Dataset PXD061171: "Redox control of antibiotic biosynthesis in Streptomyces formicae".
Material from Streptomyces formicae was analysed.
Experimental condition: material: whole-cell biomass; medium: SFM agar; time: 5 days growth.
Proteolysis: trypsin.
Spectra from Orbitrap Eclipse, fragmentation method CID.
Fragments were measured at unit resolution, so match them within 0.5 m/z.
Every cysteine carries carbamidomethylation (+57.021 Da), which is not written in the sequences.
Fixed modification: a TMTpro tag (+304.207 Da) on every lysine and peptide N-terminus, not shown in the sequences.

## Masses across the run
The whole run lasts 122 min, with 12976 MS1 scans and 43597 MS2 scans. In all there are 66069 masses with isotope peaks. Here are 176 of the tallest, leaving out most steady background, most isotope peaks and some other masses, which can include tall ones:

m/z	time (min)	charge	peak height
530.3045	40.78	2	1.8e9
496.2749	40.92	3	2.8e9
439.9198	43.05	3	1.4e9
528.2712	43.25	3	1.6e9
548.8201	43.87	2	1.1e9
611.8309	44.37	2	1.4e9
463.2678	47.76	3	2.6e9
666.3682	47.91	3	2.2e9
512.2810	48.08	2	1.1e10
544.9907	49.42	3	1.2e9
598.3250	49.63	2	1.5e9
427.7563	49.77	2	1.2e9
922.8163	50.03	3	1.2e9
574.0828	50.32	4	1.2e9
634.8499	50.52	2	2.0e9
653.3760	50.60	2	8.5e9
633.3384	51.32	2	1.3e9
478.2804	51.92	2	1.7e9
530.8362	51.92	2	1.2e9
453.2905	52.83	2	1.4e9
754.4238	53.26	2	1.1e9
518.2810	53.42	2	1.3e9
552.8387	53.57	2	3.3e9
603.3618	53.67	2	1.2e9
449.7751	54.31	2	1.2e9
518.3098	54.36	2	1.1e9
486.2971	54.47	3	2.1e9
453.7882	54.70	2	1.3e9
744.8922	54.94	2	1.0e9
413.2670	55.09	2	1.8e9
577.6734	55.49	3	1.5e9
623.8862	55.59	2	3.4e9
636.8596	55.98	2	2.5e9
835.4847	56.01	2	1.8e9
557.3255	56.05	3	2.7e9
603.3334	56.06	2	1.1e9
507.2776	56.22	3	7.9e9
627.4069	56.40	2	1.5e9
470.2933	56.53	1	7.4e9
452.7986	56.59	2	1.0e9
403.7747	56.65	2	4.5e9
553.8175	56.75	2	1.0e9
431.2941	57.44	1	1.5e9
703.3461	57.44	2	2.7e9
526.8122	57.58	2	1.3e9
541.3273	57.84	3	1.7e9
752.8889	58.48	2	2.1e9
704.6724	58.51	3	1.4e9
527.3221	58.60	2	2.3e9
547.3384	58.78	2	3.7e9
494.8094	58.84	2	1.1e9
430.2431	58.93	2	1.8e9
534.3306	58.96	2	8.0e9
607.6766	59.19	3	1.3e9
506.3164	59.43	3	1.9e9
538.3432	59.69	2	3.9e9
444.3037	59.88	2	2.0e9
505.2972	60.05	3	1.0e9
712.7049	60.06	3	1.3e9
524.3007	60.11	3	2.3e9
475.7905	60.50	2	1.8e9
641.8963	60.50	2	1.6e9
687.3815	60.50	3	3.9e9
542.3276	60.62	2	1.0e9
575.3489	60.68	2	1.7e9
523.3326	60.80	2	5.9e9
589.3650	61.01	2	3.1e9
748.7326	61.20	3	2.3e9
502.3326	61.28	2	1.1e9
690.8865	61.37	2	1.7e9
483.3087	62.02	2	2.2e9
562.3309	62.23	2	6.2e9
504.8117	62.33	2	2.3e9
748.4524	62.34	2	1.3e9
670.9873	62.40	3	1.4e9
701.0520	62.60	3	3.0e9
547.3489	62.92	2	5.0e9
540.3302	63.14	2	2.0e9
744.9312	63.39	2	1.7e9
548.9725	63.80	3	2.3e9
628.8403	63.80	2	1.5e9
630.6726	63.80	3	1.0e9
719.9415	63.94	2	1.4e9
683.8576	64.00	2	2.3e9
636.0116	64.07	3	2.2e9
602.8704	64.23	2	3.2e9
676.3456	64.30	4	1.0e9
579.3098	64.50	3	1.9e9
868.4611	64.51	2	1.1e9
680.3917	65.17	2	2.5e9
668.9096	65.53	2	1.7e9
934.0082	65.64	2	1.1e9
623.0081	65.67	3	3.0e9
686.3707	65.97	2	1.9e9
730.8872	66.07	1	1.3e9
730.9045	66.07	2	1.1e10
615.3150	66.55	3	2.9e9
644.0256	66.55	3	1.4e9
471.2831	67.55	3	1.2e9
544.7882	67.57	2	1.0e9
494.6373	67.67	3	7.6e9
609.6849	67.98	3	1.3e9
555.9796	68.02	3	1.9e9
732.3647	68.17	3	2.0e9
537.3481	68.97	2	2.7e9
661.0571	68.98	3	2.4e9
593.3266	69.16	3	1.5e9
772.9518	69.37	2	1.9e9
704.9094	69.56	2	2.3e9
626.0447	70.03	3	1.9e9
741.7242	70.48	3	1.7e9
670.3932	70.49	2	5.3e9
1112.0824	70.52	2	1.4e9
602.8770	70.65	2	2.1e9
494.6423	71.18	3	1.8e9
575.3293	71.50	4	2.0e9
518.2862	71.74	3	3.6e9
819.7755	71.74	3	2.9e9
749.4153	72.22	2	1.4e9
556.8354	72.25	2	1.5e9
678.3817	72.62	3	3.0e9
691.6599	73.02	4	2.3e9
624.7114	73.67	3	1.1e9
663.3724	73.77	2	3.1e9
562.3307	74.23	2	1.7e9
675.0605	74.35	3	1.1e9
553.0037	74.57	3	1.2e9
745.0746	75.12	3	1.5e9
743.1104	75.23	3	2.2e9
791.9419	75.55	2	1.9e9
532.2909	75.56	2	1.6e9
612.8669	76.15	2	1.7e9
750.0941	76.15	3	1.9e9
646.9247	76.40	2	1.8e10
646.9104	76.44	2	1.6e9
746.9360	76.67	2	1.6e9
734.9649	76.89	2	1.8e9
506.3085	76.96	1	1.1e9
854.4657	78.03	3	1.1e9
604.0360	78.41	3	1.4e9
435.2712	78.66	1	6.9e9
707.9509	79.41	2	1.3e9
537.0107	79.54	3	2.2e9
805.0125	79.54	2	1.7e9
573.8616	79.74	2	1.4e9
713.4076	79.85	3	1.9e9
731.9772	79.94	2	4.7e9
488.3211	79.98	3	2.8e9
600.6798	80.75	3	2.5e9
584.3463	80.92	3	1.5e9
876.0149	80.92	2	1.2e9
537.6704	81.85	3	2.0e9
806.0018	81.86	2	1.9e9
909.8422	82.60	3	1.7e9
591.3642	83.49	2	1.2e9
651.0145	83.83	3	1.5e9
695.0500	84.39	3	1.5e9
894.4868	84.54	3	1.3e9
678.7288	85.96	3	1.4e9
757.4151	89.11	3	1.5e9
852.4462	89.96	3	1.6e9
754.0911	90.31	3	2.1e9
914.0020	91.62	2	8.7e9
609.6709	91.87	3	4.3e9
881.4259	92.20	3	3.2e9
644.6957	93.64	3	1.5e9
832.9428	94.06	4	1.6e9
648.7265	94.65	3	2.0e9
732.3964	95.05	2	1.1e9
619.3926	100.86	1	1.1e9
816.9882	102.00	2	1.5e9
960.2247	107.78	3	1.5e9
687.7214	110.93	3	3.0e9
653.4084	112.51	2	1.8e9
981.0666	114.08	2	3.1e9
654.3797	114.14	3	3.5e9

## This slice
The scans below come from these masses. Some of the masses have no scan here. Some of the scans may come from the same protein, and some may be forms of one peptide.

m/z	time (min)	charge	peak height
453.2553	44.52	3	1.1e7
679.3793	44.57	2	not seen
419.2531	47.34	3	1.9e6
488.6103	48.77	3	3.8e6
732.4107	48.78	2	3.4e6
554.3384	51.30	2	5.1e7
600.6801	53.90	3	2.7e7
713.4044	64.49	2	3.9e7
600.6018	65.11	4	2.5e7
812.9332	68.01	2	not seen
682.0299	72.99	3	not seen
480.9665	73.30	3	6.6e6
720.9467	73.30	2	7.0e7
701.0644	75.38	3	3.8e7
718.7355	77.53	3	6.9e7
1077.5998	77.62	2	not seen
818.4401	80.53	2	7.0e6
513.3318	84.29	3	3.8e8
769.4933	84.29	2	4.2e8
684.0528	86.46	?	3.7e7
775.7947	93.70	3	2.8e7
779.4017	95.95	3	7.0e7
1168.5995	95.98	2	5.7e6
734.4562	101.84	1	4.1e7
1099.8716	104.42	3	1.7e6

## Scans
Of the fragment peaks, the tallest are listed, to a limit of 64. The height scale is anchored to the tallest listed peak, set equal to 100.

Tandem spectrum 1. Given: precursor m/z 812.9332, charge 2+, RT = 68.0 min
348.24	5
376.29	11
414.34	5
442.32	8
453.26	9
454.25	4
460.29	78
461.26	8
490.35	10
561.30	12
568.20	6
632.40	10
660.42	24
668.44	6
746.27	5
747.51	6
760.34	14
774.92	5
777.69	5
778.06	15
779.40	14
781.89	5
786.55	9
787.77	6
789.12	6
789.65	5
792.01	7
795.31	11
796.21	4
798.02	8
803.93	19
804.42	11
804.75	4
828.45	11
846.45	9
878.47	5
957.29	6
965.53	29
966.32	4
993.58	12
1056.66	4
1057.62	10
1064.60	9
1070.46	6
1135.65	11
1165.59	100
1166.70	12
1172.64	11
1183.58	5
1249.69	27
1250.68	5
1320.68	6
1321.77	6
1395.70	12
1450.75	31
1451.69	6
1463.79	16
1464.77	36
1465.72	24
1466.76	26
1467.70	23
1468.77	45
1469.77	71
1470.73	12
Best match: ANAVSVFGDGVER
How sure: 99%
Peak identities:
460.29 → y4
779.40 → y7
878.47 → y8
965.53 → y9
1064.60 → y10
1135.65 → y11
1249.69 → y12
376.29 → b1
490.35 → b2
561.30 → b3
660.42 → b4
747.51 → b5
846.45 → b6
993.58 → b7
1165.59 → b9
1321.77 → b11
1450.75 → b12
442.32 → y4-H2O
828.45 → b6-H2O
348.24 → a1
632.40 → y6 or a4
803.93 → parent-H2O++
461.26 → y4 13C
1166.70 → b9 13C
1250.68 → y12 13C
1451.69 → b12 13C

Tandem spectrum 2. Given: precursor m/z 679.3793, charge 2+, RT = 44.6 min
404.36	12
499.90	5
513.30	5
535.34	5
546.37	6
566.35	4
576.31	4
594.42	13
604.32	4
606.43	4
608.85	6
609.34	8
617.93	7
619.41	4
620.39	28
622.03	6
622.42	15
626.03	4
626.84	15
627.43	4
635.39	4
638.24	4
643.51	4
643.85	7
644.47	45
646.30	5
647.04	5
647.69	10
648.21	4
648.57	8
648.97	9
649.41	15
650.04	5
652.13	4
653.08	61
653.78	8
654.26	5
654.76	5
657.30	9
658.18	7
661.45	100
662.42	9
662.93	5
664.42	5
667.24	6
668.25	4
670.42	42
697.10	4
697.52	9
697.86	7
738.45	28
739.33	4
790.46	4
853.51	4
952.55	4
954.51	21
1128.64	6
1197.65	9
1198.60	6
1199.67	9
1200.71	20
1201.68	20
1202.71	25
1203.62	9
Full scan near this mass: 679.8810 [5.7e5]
Best match: VTDAVHAAGGR
How sure: 99%
Peak identities:
738.45 → y8
853.51 → y9
954.51 → y10
404.36 → b1
620.39 → b3
790.46 → b5
649.41 → y7-H2O
670.42 → parent-H2O++
739.33 → y8 13C

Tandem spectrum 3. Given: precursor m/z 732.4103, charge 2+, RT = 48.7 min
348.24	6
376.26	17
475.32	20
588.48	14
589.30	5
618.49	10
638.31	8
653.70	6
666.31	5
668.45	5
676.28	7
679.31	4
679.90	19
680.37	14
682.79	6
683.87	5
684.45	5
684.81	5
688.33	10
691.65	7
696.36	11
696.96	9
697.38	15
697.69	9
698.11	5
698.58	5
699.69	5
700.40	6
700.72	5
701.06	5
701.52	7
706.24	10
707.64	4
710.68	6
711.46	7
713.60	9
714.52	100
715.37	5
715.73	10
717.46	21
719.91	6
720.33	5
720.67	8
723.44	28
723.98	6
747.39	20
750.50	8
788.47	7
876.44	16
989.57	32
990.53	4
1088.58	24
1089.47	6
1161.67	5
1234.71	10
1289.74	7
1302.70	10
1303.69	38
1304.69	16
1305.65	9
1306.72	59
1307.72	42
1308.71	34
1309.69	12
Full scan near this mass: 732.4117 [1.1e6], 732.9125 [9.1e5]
Best match: AVIEASSQAGAR
How sure: 99%
Peak identities:
676.28 → y7
747.39 → y8
876.44 → y9
989.57 → y10
1088.58 → y11
376.26 → b1
475.32 → b2
588.48 → b3
717.46 → b4
788.47 → b5
1161.67 → b9
1289.74 → b11
700.40 → b4-NH3
348.24 → a1
723.44 → parent-H2O++
990.53 → y10 13C
1089.47 → y11 13C

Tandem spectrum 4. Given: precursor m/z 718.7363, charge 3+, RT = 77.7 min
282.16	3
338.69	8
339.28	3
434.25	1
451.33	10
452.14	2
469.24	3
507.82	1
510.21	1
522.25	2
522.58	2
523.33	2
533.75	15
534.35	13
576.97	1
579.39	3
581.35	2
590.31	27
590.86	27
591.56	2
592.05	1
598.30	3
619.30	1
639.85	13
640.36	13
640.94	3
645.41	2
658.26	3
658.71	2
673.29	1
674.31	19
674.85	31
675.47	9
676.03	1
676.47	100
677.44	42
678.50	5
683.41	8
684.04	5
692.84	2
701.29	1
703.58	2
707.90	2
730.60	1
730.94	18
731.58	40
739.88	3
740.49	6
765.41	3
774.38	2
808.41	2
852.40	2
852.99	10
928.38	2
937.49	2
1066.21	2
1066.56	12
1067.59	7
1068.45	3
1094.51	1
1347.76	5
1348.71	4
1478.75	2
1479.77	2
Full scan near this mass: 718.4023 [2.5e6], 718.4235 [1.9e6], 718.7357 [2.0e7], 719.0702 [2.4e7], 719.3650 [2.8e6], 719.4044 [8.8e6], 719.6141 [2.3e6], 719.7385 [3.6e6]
Best match: EPNEYEIVSIPGAK
How sure: 99%
Peak identities:
451.33 → y1
579.39 → y3
676.47 → y4
338.69 → y4++
774.38 → b4
1066.56 → b6
533.75 → b6++
590.31 → b7++
639.85 → b8++
683.41 → b9++
1478.75 → b10
739.88 → b10++
1347.76 → b9-H2O
674.31 → b9-H2O++
730.94 → b10-H2O++
452.14 → y1 13C
677.44 → y4 13C
1067.59 → b6 13C

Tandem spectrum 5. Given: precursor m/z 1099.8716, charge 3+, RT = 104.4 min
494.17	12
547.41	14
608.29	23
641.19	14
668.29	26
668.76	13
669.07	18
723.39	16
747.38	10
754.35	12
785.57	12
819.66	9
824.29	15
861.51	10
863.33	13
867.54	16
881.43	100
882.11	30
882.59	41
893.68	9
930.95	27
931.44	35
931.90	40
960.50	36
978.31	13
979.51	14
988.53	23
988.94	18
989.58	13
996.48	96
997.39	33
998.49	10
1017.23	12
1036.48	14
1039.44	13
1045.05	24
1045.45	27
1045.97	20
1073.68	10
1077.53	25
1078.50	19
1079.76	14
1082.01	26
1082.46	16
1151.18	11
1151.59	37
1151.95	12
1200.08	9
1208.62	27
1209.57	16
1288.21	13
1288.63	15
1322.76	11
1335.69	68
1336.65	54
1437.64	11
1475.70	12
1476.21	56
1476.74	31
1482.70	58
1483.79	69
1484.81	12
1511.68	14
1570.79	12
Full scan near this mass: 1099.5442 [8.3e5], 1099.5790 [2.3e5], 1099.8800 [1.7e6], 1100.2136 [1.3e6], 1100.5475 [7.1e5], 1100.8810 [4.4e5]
Best match: LEAENVM(+15.99)DIFSQYDLIVDGTDNFATR with an M+1 precursor
How sure: 98%
Peak identities:
494.17 → y4
608.29 → y5
723.39 → y6
824.29 → y7
881.43 → y8
996.48 → y9
1208.62 → y11
547.41 → b2
747.38 → b4
861.51 → b5
960.50 → b6
1335.69 → b9
1482.70 → b10
931.44 → b13++
988.53 → b14++
1045.05 → b15++
1151.18 → b17++
1475.70 → b23++
1077.53 → y10-H2O
979.51 → b14-H2O++ or y9-NH3
997.39 → y9 13C
1209.57 → y11 13C
1336.65 → b9 13C

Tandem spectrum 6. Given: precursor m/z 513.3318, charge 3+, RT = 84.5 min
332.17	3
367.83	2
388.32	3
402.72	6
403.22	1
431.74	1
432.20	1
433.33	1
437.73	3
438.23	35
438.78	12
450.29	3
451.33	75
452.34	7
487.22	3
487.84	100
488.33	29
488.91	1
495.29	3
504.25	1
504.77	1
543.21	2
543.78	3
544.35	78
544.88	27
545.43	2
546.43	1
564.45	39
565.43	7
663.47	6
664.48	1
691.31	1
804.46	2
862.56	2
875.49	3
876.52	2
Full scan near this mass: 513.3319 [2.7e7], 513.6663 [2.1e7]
Best match: SAEVLAVLK
How sure: 99%
Peak identities:
451.33 → y1
564.45 → y2
663.47 → y3
332.17 → y3++
804.46 → b5
402.72 → b5++
875.49 → b6
438.23 → b6++
487.84 → b7++
544.35 → b8++
452.34 → y1 13C
565.43 → y2 13C
664.48 → y3 13C
876.52 → b6 13C

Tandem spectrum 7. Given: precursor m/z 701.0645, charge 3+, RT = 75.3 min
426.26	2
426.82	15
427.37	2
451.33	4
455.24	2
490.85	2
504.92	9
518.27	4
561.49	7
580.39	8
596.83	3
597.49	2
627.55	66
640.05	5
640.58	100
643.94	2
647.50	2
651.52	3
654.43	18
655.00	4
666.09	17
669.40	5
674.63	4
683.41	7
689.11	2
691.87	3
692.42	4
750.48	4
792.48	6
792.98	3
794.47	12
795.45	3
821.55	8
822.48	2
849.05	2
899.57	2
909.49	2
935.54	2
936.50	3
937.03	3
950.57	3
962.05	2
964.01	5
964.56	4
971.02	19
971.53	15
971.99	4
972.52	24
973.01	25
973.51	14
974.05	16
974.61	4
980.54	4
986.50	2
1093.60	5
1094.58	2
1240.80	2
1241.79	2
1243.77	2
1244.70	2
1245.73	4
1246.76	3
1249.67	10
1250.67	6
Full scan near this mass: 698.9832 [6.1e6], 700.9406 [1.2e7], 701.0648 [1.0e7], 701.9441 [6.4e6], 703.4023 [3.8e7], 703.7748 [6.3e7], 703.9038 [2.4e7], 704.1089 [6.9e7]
Best match: KDGVIADFEITER
How sure: 99%
Peak identities:
518.27 → y4
794.47 → y6
980.54 → y8
490.85 → y8++
1093.60 → y9
1249.67 → y11
426.82 → b2++
504.92 → b4++
654.43 → b7++
792.48 → b9++
849.05 → b10++
899.57 → b11++
795.45 → y6 13C
1094.58 → y9 13C
1250.67 → y11 13C

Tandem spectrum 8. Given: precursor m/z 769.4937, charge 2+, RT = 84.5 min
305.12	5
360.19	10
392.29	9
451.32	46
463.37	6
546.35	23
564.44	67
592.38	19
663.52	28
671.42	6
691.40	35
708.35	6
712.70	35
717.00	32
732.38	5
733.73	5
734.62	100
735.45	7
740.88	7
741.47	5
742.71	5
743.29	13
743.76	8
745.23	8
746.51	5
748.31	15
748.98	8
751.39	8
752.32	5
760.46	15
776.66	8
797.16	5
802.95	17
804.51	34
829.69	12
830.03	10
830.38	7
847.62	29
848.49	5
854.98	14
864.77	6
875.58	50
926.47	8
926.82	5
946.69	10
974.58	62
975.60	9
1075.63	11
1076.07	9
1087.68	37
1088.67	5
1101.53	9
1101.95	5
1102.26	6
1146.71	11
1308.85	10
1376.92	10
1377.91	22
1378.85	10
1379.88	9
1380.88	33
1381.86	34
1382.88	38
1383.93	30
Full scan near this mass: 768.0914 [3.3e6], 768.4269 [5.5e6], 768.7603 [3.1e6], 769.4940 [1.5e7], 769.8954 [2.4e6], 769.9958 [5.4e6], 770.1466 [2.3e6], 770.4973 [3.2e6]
Same neutral mass as scan 6, at another charge and at about the same time. The peaks in common include scan 6's b5, b6, y1, y2 and y3.
Best match: SAEVLAVLK
How sure: 99%
Peak identities:
451.32 → y1
564.44 → y2
663.52 → y3
734.62 → y4
847.62 → y5
946.69 → y6
1075.63 → y7
1146.71 → y8
392.29 → b1
463.37 → b2
592.38 → b3
691.40 → b4
804.51 → b5
875.58 → b6
974.58 → b7
1087.68 → b8
546.35 → y2-H2O
760.46 → parent-H2O++
735.45 → y4 13C
848.49 → y5 13C
975.60 → b7 13C
1088.67 → b8 13C

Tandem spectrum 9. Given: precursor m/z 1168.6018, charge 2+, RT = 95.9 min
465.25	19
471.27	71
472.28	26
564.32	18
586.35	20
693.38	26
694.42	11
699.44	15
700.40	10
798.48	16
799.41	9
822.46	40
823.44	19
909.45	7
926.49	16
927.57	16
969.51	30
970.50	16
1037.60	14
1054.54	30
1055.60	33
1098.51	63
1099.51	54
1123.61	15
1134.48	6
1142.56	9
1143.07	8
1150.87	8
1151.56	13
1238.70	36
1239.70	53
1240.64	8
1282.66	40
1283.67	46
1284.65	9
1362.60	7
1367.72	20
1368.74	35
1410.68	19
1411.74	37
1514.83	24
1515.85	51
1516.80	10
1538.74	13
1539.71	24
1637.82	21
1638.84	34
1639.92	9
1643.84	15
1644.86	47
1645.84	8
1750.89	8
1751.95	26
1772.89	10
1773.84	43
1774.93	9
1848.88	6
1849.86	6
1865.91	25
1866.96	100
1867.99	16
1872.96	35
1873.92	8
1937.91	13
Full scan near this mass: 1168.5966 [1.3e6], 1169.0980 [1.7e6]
Best match: CVEEFEALQQVLDAQPR
How sure: 99%
Peak identities:
471.27 → y4
586.35 → y5
699.44 → y6
798.48 → y7
926.49 → y8
1054.54 → y9
1238.70 → y11
1367.72 → y12
1514.83 → y13
1643.84 → y14
1772.89 → y15
465.25 → b1
564.32 → b2
693.38 → b3
822.46 → b4
969.51 → b5
1098.51 → b6
1282.66 → b8
1410.68 → b9
1538.74 → b10
1637.82 → b11
1750.89 → b12
1865.91 → b13
909.45 → y8-NH3
1037.60 → y9-NH3
927.57 → y16-H2O++
1151.56 → b7-H2O
1848.88 → b13-NH3
472.28 → y4 13C
694.42 → b3 13C
799.41 → y7 13C
823.44 → b4 13C
970.50 → b5 13C
1099.51 → b6 13C
1849.86 → b13-NH3 13C

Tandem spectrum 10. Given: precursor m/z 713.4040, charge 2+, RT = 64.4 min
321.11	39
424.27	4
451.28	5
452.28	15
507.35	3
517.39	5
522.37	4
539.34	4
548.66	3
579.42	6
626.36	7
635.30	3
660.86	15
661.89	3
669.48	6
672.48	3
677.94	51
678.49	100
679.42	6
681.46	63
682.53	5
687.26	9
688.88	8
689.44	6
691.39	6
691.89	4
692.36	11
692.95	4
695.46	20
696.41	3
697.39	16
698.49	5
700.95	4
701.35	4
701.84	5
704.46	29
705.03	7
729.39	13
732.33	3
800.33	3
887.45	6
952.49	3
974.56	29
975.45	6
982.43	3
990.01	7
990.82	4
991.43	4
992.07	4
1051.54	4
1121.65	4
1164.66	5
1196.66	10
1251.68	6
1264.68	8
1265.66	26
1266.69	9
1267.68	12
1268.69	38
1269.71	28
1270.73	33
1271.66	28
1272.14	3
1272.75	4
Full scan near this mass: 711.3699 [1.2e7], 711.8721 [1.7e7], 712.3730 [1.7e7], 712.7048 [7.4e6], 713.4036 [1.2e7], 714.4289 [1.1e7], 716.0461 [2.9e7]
Best match: FSSAPGTVLSR
How sure: 90%
Peak identities:
729.39 → y7
887.45 → y9
974.56 → y10
452.28 → b1
539.34 → b2
626.36 → b3
697.39 → b4
952.49 → b7
1051.54 → b8
1164.66 → b9
1251.68 → b10
424.27 → a1
669.48 → a4
704.46 → parent-H2O++
698.49 → b4 13C
975.45 → y10 13C

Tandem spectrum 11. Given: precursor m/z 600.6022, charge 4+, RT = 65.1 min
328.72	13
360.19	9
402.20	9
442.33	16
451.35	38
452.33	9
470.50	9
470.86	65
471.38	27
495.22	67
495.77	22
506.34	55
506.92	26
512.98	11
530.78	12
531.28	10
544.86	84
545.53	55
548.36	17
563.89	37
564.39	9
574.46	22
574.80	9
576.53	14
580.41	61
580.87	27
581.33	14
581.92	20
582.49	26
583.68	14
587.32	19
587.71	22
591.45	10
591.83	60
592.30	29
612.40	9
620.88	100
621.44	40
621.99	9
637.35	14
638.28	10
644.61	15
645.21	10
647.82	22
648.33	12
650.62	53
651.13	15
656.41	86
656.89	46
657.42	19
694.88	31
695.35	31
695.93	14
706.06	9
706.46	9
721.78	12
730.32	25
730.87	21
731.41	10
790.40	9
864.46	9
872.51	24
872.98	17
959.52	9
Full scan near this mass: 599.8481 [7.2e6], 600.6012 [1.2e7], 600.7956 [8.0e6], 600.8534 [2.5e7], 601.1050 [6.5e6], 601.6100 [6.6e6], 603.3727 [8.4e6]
Best match: HTIFGEVANDAGKK
How sure: 99%
Peak identities:
451.35 → y1
563.89 → y5++
620.88 → y6++
656.89 → y7++
706.06 → y8++
872.51 → y11++
442.33 → b1
328.72 → b3++
495.22 → b6++
544.86 → b7++
580.41 → b8++
637.35 → b9++
695.35 → b10++
730.32 → b11++
650.62 → b13+++
452.33 → y1 13C

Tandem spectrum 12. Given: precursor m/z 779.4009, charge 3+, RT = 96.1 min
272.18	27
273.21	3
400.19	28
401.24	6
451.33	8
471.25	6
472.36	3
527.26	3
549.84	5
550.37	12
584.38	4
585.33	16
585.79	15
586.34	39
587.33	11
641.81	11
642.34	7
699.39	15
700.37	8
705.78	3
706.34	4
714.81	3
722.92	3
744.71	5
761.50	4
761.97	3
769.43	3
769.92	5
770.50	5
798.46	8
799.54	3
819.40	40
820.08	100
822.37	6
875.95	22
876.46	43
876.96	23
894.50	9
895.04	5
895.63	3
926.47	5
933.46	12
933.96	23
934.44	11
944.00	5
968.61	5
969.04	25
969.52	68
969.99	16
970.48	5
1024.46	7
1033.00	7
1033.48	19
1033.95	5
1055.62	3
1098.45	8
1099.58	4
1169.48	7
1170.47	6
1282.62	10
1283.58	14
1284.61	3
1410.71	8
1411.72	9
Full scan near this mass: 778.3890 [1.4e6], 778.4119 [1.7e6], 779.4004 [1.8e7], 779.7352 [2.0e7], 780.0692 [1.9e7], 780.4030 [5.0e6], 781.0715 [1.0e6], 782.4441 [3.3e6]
The same neutral mass as scan 9, at another charge and at about the same time. Recurring here: scan 9's b6, b8, b9, y4, y5, y6, y7 and y8.
Best match: CVEEFEALQQVLDAQPR
How sure: 99%
Peak identities:
272.18 → y2
400.19 → y3
471.25 → y4
586.34 → y5
699.39 → y6
798.46 → y7
926.47 → y8
584.38 → y10++
822.37 → b4
969.52 → b5
1098.45 → b6
1169.48 → b7
585.33 → b7++
1282.62 → b8
641.81 → b8++
1410.71 → b9
705.78 → b9++
769.92 → b10++
819.40 → b11++
875.95 → b12++
933.96 → b13++
969.04 → b14++
1033.48 → b15++
401.24 → y3 13C
587.33 → y5 13C
700.37 → y6 13C
799.54 → y7 13C
1099.58 → b6 13C
1170.47 → b7 13C

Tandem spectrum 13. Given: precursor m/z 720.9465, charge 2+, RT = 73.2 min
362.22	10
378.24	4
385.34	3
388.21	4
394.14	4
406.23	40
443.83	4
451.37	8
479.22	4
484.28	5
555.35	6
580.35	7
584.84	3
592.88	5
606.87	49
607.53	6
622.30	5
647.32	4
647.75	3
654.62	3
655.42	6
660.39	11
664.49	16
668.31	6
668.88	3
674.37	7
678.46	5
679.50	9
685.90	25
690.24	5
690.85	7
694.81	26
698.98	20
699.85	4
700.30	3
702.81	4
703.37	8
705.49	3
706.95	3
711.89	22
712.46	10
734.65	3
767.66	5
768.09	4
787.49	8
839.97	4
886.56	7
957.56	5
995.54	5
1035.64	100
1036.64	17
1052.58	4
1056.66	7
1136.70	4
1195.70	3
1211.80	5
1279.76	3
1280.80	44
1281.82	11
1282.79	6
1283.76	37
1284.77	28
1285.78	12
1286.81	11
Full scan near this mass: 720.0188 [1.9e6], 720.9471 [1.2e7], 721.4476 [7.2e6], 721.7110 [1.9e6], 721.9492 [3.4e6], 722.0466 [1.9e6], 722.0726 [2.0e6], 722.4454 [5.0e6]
Best match: TPGNIVAVRPL
How sure: 99%
Peak identities:
385.34 → y3
484.28 → y4
555.35 → y5
767.66 → y7
1035.64 → y10
406.23 → b1
674.37 → b4
787.49 → b5
886.56 → b6
957.56 → b7
1056.66 → b8
606.87 → b9++
1195.70 → b9-NH3
378.24 → a1
711.89 → parent-H2O++
1036.64 → y10 13C

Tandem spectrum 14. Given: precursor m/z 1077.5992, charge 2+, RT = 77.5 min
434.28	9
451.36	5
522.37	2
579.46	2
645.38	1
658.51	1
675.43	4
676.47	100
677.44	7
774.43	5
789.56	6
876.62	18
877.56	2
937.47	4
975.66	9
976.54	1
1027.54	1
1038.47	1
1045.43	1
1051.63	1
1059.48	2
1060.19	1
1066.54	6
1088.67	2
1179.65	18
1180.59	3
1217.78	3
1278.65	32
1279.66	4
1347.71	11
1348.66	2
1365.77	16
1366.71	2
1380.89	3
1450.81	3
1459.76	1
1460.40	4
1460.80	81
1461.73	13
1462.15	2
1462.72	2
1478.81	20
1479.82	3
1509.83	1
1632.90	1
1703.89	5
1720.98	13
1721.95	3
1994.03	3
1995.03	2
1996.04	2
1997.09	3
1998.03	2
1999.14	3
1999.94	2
Same neutral mass as scan 4, at another charge and at about the same time. Shared peaks include scan 4's b4, b6, b10, y1, y3 and y4.
Best match: EPNEYEIVSIPGAK
How sure: 99%
Peak identities:
451.36 → y1
522.37 → y2
579.46 → y3
676.47 → y4
789.56 → y5
876.62 → y6
975.66 → y7
1217.78 → y9
1380.89 → y10
1720.98 → y13
434.28 → b1
645.38 → b3
774.43 → b4
937.47 → b5
1066.54 → b6
1179.65 → b7
1278.65 → b8
1365.77 → b9
1478.81 → b10
1632.90 → b12
1703.89 → b13
1347.71 → b9-H2O
1460.80 → b10-H2O
1450.81 → a10
677.44 → y4 13C
877.56 → y6 13C
976.54 → y7 13C
1180.59 → b7 13C
1279.66 → b8 13C
1366.71 → b9 13C
1461.73 → b10-H2O 13C
1479.82 → b10 13C
1721.95 → y13 13C

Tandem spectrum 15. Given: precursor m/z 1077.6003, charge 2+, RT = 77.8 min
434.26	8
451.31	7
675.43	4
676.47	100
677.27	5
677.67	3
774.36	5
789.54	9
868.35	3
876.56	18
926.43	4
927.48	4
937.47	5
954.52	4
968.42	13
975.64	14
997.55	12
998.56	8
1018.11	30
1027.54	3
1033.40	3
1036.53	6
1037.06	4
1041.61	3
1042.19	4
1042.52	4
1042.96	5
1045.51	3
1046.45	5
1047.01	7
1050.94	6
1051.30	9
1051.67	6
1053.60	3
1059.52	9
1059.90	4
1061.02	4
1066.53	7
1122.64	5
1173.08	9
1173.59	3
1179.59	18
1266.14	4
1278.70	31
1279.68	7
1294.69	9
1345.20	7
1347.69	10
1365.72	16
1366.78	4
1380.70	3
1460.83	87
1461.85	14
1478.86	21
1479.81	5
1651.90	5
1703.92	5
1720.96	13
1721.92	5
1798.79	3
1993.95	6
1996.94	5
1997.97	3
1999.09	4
Same neutral mass as scan 4, at another charge and at about the same time. Recurring here: scan 4's b4, b6, b10, y1 and y4.
Best match: EPNEYEIVSIPGAK
How sure: 99%
Peak identities:
451.31 → y1
676.47 → y4
789.54 → y5
876.56 → y6
975.64 → y7
1380.70 → y10
1720.96 → y13
434.26 → b1
774.36 → b4
937.47 → b5
1066.53 → b6
1179.59 → b7
1278.70 → b8
1365.72 → b9
1478.86 → b10
1347.69 → b9-H2O
1460.83 → b10-H2O
677.27 → y4 13C
1279.68 → b8 13C
1366.78 → b9 13C
1461.85 → b10-H2O 13C
1479.81 → b10 13C
1721.92 → y13 13C

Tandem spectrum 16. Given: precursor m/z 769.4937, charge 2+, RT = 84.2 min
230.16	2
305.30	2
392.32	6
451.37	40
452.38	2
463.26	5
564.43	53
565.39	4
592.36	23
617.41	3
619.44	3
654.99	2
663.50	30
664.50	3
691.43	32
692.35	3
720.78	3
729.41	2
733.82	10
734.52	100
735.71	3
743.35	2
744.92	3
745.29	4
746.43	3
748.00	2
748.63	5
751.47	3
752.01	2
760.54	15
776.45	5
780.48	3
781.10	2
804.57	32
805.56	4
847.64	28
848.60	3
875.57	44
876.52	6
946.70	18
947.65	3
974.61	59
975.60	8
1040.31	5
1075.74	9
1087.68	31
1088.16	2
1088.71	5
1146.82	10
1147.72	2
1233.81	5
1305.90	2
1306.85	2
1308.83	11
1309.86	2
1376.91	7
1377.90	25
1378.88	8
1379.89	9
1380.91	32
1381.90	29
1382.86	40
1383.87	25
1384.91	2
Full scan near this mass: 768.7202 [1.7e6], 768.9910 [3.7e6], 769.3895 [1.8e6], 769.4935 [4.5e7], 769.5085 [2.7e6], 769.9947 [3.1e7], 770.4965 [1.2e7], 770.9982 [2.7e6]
Same precursor as scan 8 and at about the same time. Recurring here: that scan's y1, y2, y3, y4, y5, y6, y7 and y8.
Best match: SAEVLAVLK
How sure: 99%
Peak identities:
451.37 → y1
564.43 → y2
663.50 → y3
734.52 → y4
847.64 → y5
946.70 → y6
1075.74 → y7
1146.82 → y8
392.32 → b1
463.26 → b2
592.36 → b3
691.43 → b4
804.57 → b5
875.57 → b6
974.61 → b7
1087.68 → b8
776.45 → a5
760.54 → parent-H2O++
452.38 → y1 13C
565.39 → y2 13C
664.50 → y3 13C
692.35 → b4 13C
735.71 → y4 13C
805.56 → b5 13C
848.60 → y5 13C
876.52 → b6 13C
947.65 → y6 13C
975.60 → b7 13C
1147.72 → y8 13C

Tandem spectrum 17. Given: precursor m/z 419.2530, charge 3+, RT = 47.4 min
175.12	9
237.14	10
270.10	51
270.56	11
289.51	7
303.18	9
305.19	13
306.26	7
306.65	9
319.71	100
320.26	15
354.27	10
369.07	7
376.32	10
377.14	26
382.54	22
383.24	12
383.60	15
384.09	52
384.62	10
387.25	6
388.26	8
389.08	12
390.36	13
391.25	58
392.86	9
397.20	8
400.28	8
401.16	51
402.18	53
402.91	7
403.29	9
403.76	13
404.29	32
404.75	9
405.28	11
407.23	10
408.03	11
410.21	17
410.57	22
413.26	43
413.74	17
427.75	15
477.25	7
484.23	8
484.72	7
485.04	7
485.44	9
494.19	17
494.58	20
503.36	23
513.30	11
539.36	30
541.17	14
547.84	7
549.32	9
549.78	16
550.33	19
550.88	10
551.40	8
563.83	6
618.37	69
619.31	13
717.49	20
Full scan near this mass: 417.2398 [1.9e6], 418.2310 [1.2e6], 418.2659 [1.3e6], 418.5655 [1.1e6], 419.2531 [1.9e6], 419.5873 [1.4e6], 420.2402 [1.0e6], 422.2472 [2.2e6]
Best match: VVDVHVQR
How sure: 99%
Peak identities:
175.12 → y1
303.18 → y2
402.18 → y3
539.36 → y4
270.10 → y4++
319.71 → y5++
377.14 → y6++
404.29 → b1
503.36 → b2
618.37 → b3
717.49 → b4
427.75 → b5++
477.25 → b6++
376.32 → a1
413.26 → parent-H2O+++
619.31 → b3 13C

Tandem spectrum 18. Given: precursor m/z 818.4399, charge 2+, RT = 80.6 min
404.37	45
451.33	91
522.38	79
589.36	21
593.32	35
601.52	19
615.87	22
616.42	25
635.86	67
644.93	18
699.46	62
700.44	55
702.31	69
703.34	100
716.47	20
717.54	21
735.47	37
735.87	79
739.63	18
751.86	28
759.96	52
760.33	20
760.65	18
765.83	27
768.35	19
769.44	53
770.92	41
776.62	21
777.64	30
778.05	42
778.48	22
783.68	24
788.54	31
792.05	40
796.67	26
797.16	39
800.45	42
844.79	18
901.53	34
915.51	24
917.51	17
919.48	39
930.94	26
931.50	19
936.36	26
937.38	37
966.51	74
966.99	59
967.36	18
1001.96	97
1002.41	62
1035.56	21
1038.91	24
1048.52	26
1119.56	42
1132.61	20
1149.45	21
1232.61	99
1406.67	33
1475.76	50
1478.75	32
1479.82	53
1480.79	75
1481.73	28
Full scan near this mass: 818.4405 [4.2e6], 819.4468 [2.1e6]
Best match: VLAEALAACEER
How sure: 99%
Peak identities:
593.32 → y4
735.47 → y6
919.48 → y8
1048.52 → y9
1119.56 → y10
1232.61 → y11
404.37 → b1
717.54 → b4
788.54 → b5
901.53 → b6
699.46 → b4-H2O
760.65 → a5

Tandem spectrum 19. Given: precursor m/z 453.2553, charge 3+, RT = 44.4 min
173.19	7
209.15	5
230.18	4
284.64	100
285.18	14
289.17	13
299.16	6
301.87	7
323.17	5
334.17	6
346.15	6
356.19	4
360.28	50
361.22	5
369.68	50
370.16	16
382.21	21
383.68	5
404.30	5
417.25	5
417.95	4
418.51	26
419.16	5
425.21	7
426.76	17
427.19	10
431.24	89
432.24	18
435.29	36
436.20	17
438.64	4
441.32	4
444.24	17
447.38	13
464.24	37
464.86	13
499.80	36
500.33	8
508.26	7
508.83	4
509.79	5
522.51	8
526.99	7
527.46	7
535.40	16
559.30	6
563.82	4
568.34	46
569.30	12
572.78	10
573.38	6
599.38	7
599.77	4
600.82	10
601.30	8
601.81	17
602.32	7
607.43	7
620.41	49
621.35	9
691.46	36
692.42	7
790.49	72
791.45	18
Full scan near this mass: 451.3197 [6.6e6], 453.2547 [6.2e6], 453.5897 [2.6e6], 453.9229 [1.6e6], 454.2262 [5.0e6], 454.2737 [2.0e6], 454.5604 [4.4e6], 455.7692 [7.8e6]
Same neutral mass as scan 2, at another charge and at about the same time. Recurring here: scan 2's b1, b3 and b5.
Best match: VTDAVHAAGGR
How sure: 99%
Peak identities:
289.17 → y3
360.28 → y4
431.24 → y5
568.34 → y6
284.64 → y6++
369.68 → y8++
427.19 → y9++
404.30 → b1
620.41 → b3
691.46 → b4
790.49 → b5
464.24 → b6++
499.80 → b7++
535.40 → b8++
563.82 → b9++
447.38 → parent-H2O+++
361.22 → y4 13C
432.24 → y5 13C
569.30 → y6 13C
621.35 → b3 13C
692.42 → b4 13C
791.45 → b5 13C

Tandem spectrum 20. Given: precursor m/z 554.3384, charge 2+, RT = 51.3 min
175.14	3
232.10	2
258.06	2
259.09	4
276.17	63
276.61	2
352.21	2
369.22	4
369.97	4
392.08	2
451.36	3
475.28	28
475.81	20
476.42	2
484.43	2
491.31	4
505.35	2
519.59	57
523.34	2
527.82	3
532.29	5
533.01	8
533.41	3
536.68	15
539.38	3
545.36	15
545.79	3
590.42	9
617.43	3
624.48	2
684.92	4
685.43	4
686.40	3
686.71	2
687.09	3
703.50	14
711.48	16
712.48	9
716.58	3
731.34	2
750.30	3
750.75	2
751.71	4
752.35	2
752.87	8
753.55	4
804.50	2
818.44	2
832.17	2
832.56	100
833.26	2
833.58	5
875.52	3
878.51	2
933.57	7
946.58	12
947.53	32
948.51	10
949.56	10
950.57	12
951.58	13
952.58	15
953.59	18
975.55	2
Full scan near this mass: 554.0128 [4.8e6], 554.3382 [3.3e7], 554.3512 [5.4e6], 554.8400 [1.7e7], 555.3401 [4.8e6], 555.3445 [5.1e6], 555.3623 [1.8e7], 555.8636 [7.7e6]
Best match: SVVIETR
How sure: 98%
Peak identities:
175.14 → y1
276.17 → y2
617.43 → y5
716.58 → y6
491.31 → b2
590.42 → b3
703.50 → b4
832.56 → b5
933.57 → b6
259.09 → y2-NH3
685.43 → b4-H2O
545.36 → parent-H2O++

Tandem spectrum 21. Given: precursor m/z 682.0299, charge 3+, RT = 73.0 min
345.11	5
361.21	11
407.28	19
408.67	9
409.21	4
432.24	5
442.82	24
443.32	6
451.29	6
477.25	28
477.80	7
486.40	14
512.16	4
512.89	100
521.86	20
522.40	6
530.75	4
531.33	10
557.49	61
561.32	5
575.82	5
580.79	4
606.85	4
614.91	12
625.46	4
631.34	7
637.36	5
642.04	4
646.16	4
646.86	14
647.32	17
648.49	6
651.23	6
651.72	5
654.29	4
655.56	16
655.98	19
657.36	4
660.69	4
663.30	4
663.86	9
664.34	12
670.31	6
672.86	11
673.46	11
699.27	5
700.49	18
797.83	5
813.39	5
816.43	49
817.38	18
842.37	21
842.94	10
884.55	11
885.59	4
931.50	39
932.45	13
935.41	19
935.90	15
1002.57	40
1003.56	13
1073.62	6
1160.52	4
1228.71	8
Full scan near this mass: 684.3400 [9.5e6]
Best match: QAPVLASAADPASEAWR
How sure: 99%
Peak identities:
361.21 → y2
432.24 → y3
561.32 → y4
816.43 → y7
408.67 → y7++
931.50 → y8
1002.57 → y9
1073.62 → y10
1160.52 → y11
580.79 → y11++
672.86 → y13++
700.49 → b4
407.28 → b5++
884.55 → b6
521.86 → b8++
557.49 → b9++
1228.71 → b10
614.91 → b10++
842.37 → b15++
935.41 → b16++
631.34 → y5-NH3
512.89 → b8-H2O++
486.40 → b2-H2O or b7++
663.86 → y13-H2O++ or b11++
817.38 → y7 13C
885.59 → b6 13C
932.45 → y8 13C
1003.56 → y9 13C

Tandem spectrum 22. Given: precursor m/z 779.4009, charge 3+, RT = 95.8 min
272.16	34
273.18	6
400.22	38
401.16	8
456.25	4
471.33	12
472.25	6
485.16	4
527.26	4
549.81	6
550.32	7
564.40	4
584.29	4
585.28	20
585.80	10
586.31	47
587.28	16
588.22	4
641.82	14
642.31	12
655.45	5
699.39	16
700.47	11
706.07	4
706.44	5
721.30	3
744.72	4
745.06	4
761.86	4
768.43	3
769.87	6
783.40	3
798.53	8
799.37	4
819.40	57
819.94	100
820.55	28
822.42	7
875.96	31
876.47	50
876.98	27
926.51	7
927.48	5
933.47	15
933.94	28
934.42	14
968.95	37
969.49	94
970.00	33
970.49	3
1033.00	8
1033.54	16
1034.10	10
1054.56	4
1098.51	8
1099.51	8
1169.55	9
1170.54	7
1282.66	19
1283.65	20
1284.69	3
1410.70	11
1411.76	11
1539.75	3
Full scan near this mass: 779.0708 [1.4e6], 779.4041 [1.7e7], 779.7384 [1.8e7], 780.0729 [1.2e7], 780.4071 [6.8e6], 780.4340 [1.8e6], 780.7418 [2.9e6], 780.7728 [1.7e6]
The same precursor as scan 12 and at about the same time. Recurring here: that scan's y2, y3, y4, y5, y6, y7, y8 and y10++.
Best match: CVEEFEALQQVLDAQPR
How sure: 99%
Peak identities:
272.16 → y2
400.22 → y3
471.33 → y4
586.31 → y5
699.39 → y6
798.53 → y7
926.51 → y8
1054.56 → y9
584.29 → y10++
564.40 → b2
969.49 → b5
1098.51 → b6
549.81 → b6++
1169.55 → b7
585.28 → b7++
1282.66 → b8
641.82 → b8++
1410.70 → b9
706.07 → b9++
769.87 → b10++
819.40 → b11++
875.96 → b12++
933.94 → b13++
968.95 → b14++
1033.00 → b15++
401.16 → y3 13C
587.28 → y5 13C
799.37 → y7 13C
1170.54 → b7 13C
1411.76 → b9 13C

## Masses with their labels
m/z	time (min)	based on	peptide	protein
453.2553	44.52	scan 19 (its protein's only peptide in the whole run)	VTDAVHAAGGR	NADH:flavin oxidoreductase, Old Yellow Enzyme family (A0A291QG83) (rests on one peptide)
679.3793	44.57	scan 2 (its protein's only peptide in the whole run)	VTDAVHAAGGR	NADH:flavin oxidoreductase, Old Yellow Enzyme family (A0A291QG83) (rests on one peptide)
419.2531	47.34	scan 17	VVDVHVQR	Transcriptional regulatory protein CseB (A0A291QCT8)
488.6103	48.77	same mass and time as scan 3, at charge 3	AVIEASSQAGAR	mreB
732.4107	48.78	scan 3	AVIEASSQAGAR	mreB
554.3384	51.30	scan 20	SVVIETR	Peptidyl-prolyl cis-trans isomerase (A0A291QC88)
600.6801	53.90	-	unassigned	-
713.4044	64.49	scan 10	FSSAPGTVLSR	Transcriptional regulatory protein CseB (A0A291QCT8)
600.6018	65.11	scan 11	HTIFGEVANDAGKK	Peptidyl-prolyl cis-trans isomerase (A0A291QC88)
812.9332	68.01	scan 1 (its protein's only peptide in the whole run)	ANAVSVFGDGVER	Abortive infection protein (A0A291QBW2) (rests on one peptide)
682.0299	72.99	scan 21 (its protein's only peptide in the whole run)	QAPVLASAADPASEAWR	Methylcrotonyl-CoA carboxylase carboxyl transferase subunit (A0A291Q923) (rests on one peptide)
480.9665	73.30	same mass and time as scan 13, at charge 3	TPGNIVAVRPL	mreB
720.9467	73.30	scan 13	TPGNIVAVRPL	mreB
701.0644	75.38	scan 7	KDGVIADFEITER	mreB
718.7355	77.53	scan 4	EPNEYEIVSIPGAK	Probable adenylyltransferase/sulfurtransferase MoeZ (A0A291QFH4)
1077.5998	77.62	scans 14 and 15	EPNEYEIVSIPGAK	Probable adenylyltransferase/sulfurtransferase MoeZ (A0A291QFH4)
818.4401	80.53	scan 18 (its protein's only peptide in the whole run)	VLAEALAACEER	psuG (rests on one peptide)
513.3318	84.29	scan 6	SAEVLAVLK	Probable adenylyltransferase/sulfurtransferase MoeZ (A0A291QFH4)
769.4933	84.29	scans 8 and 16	SAEVLAVLK	Probable adenylyltransferase/sulfurtransferase MoeZ (A0A291QFH4)
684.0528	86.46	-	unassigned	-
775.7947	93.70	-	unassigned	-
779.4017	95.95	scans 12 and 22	CVEEFEALQQVLDAQPR	mreB
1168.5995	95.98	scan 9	CVEEFEALQQVLDAQPR	mreB
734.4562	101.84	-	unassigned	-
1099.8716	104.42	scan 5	LEAENVM(+15.99)DIFSQYDLIVDGTDNFATR with an M+1 precursor	Probable adenylyltransferase/sulfurtransferase MoeZ (A0A291QFH4)

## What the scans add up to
- Scans 3, 7, 9, 12, 13 and 22: 4 peptides of Cell shape-determining protein MreB (mreB, A0A291Q8E6). These scans cover residues 57-80, 115-126 and 322-338 of its 339 residues.
- Scans 4, 5, 6, 8, 14, 15 and 16: 3 peptides of Probable adenylyltransferase/sulfurtransferase MoeZ (KY5_5290, A0A291QFH4). These scans cover residues 119-144, 311-324 and 356-364 of its 392 residues.
- Scans 10 and 17: 2 peptides of Transcriptional regulatory protein CseB (KY5_4501c, A0A291QCT8). These scans cover residues 180-190 and 208-215 of its 237 residues.
- Scans 11 and 20: 2 peptides of Peptidyl-prolyl cis-trans isomerase (KY5_4089, A0A291QC88). These scans cover residues 131-144 and 169-175 of its 177 residues.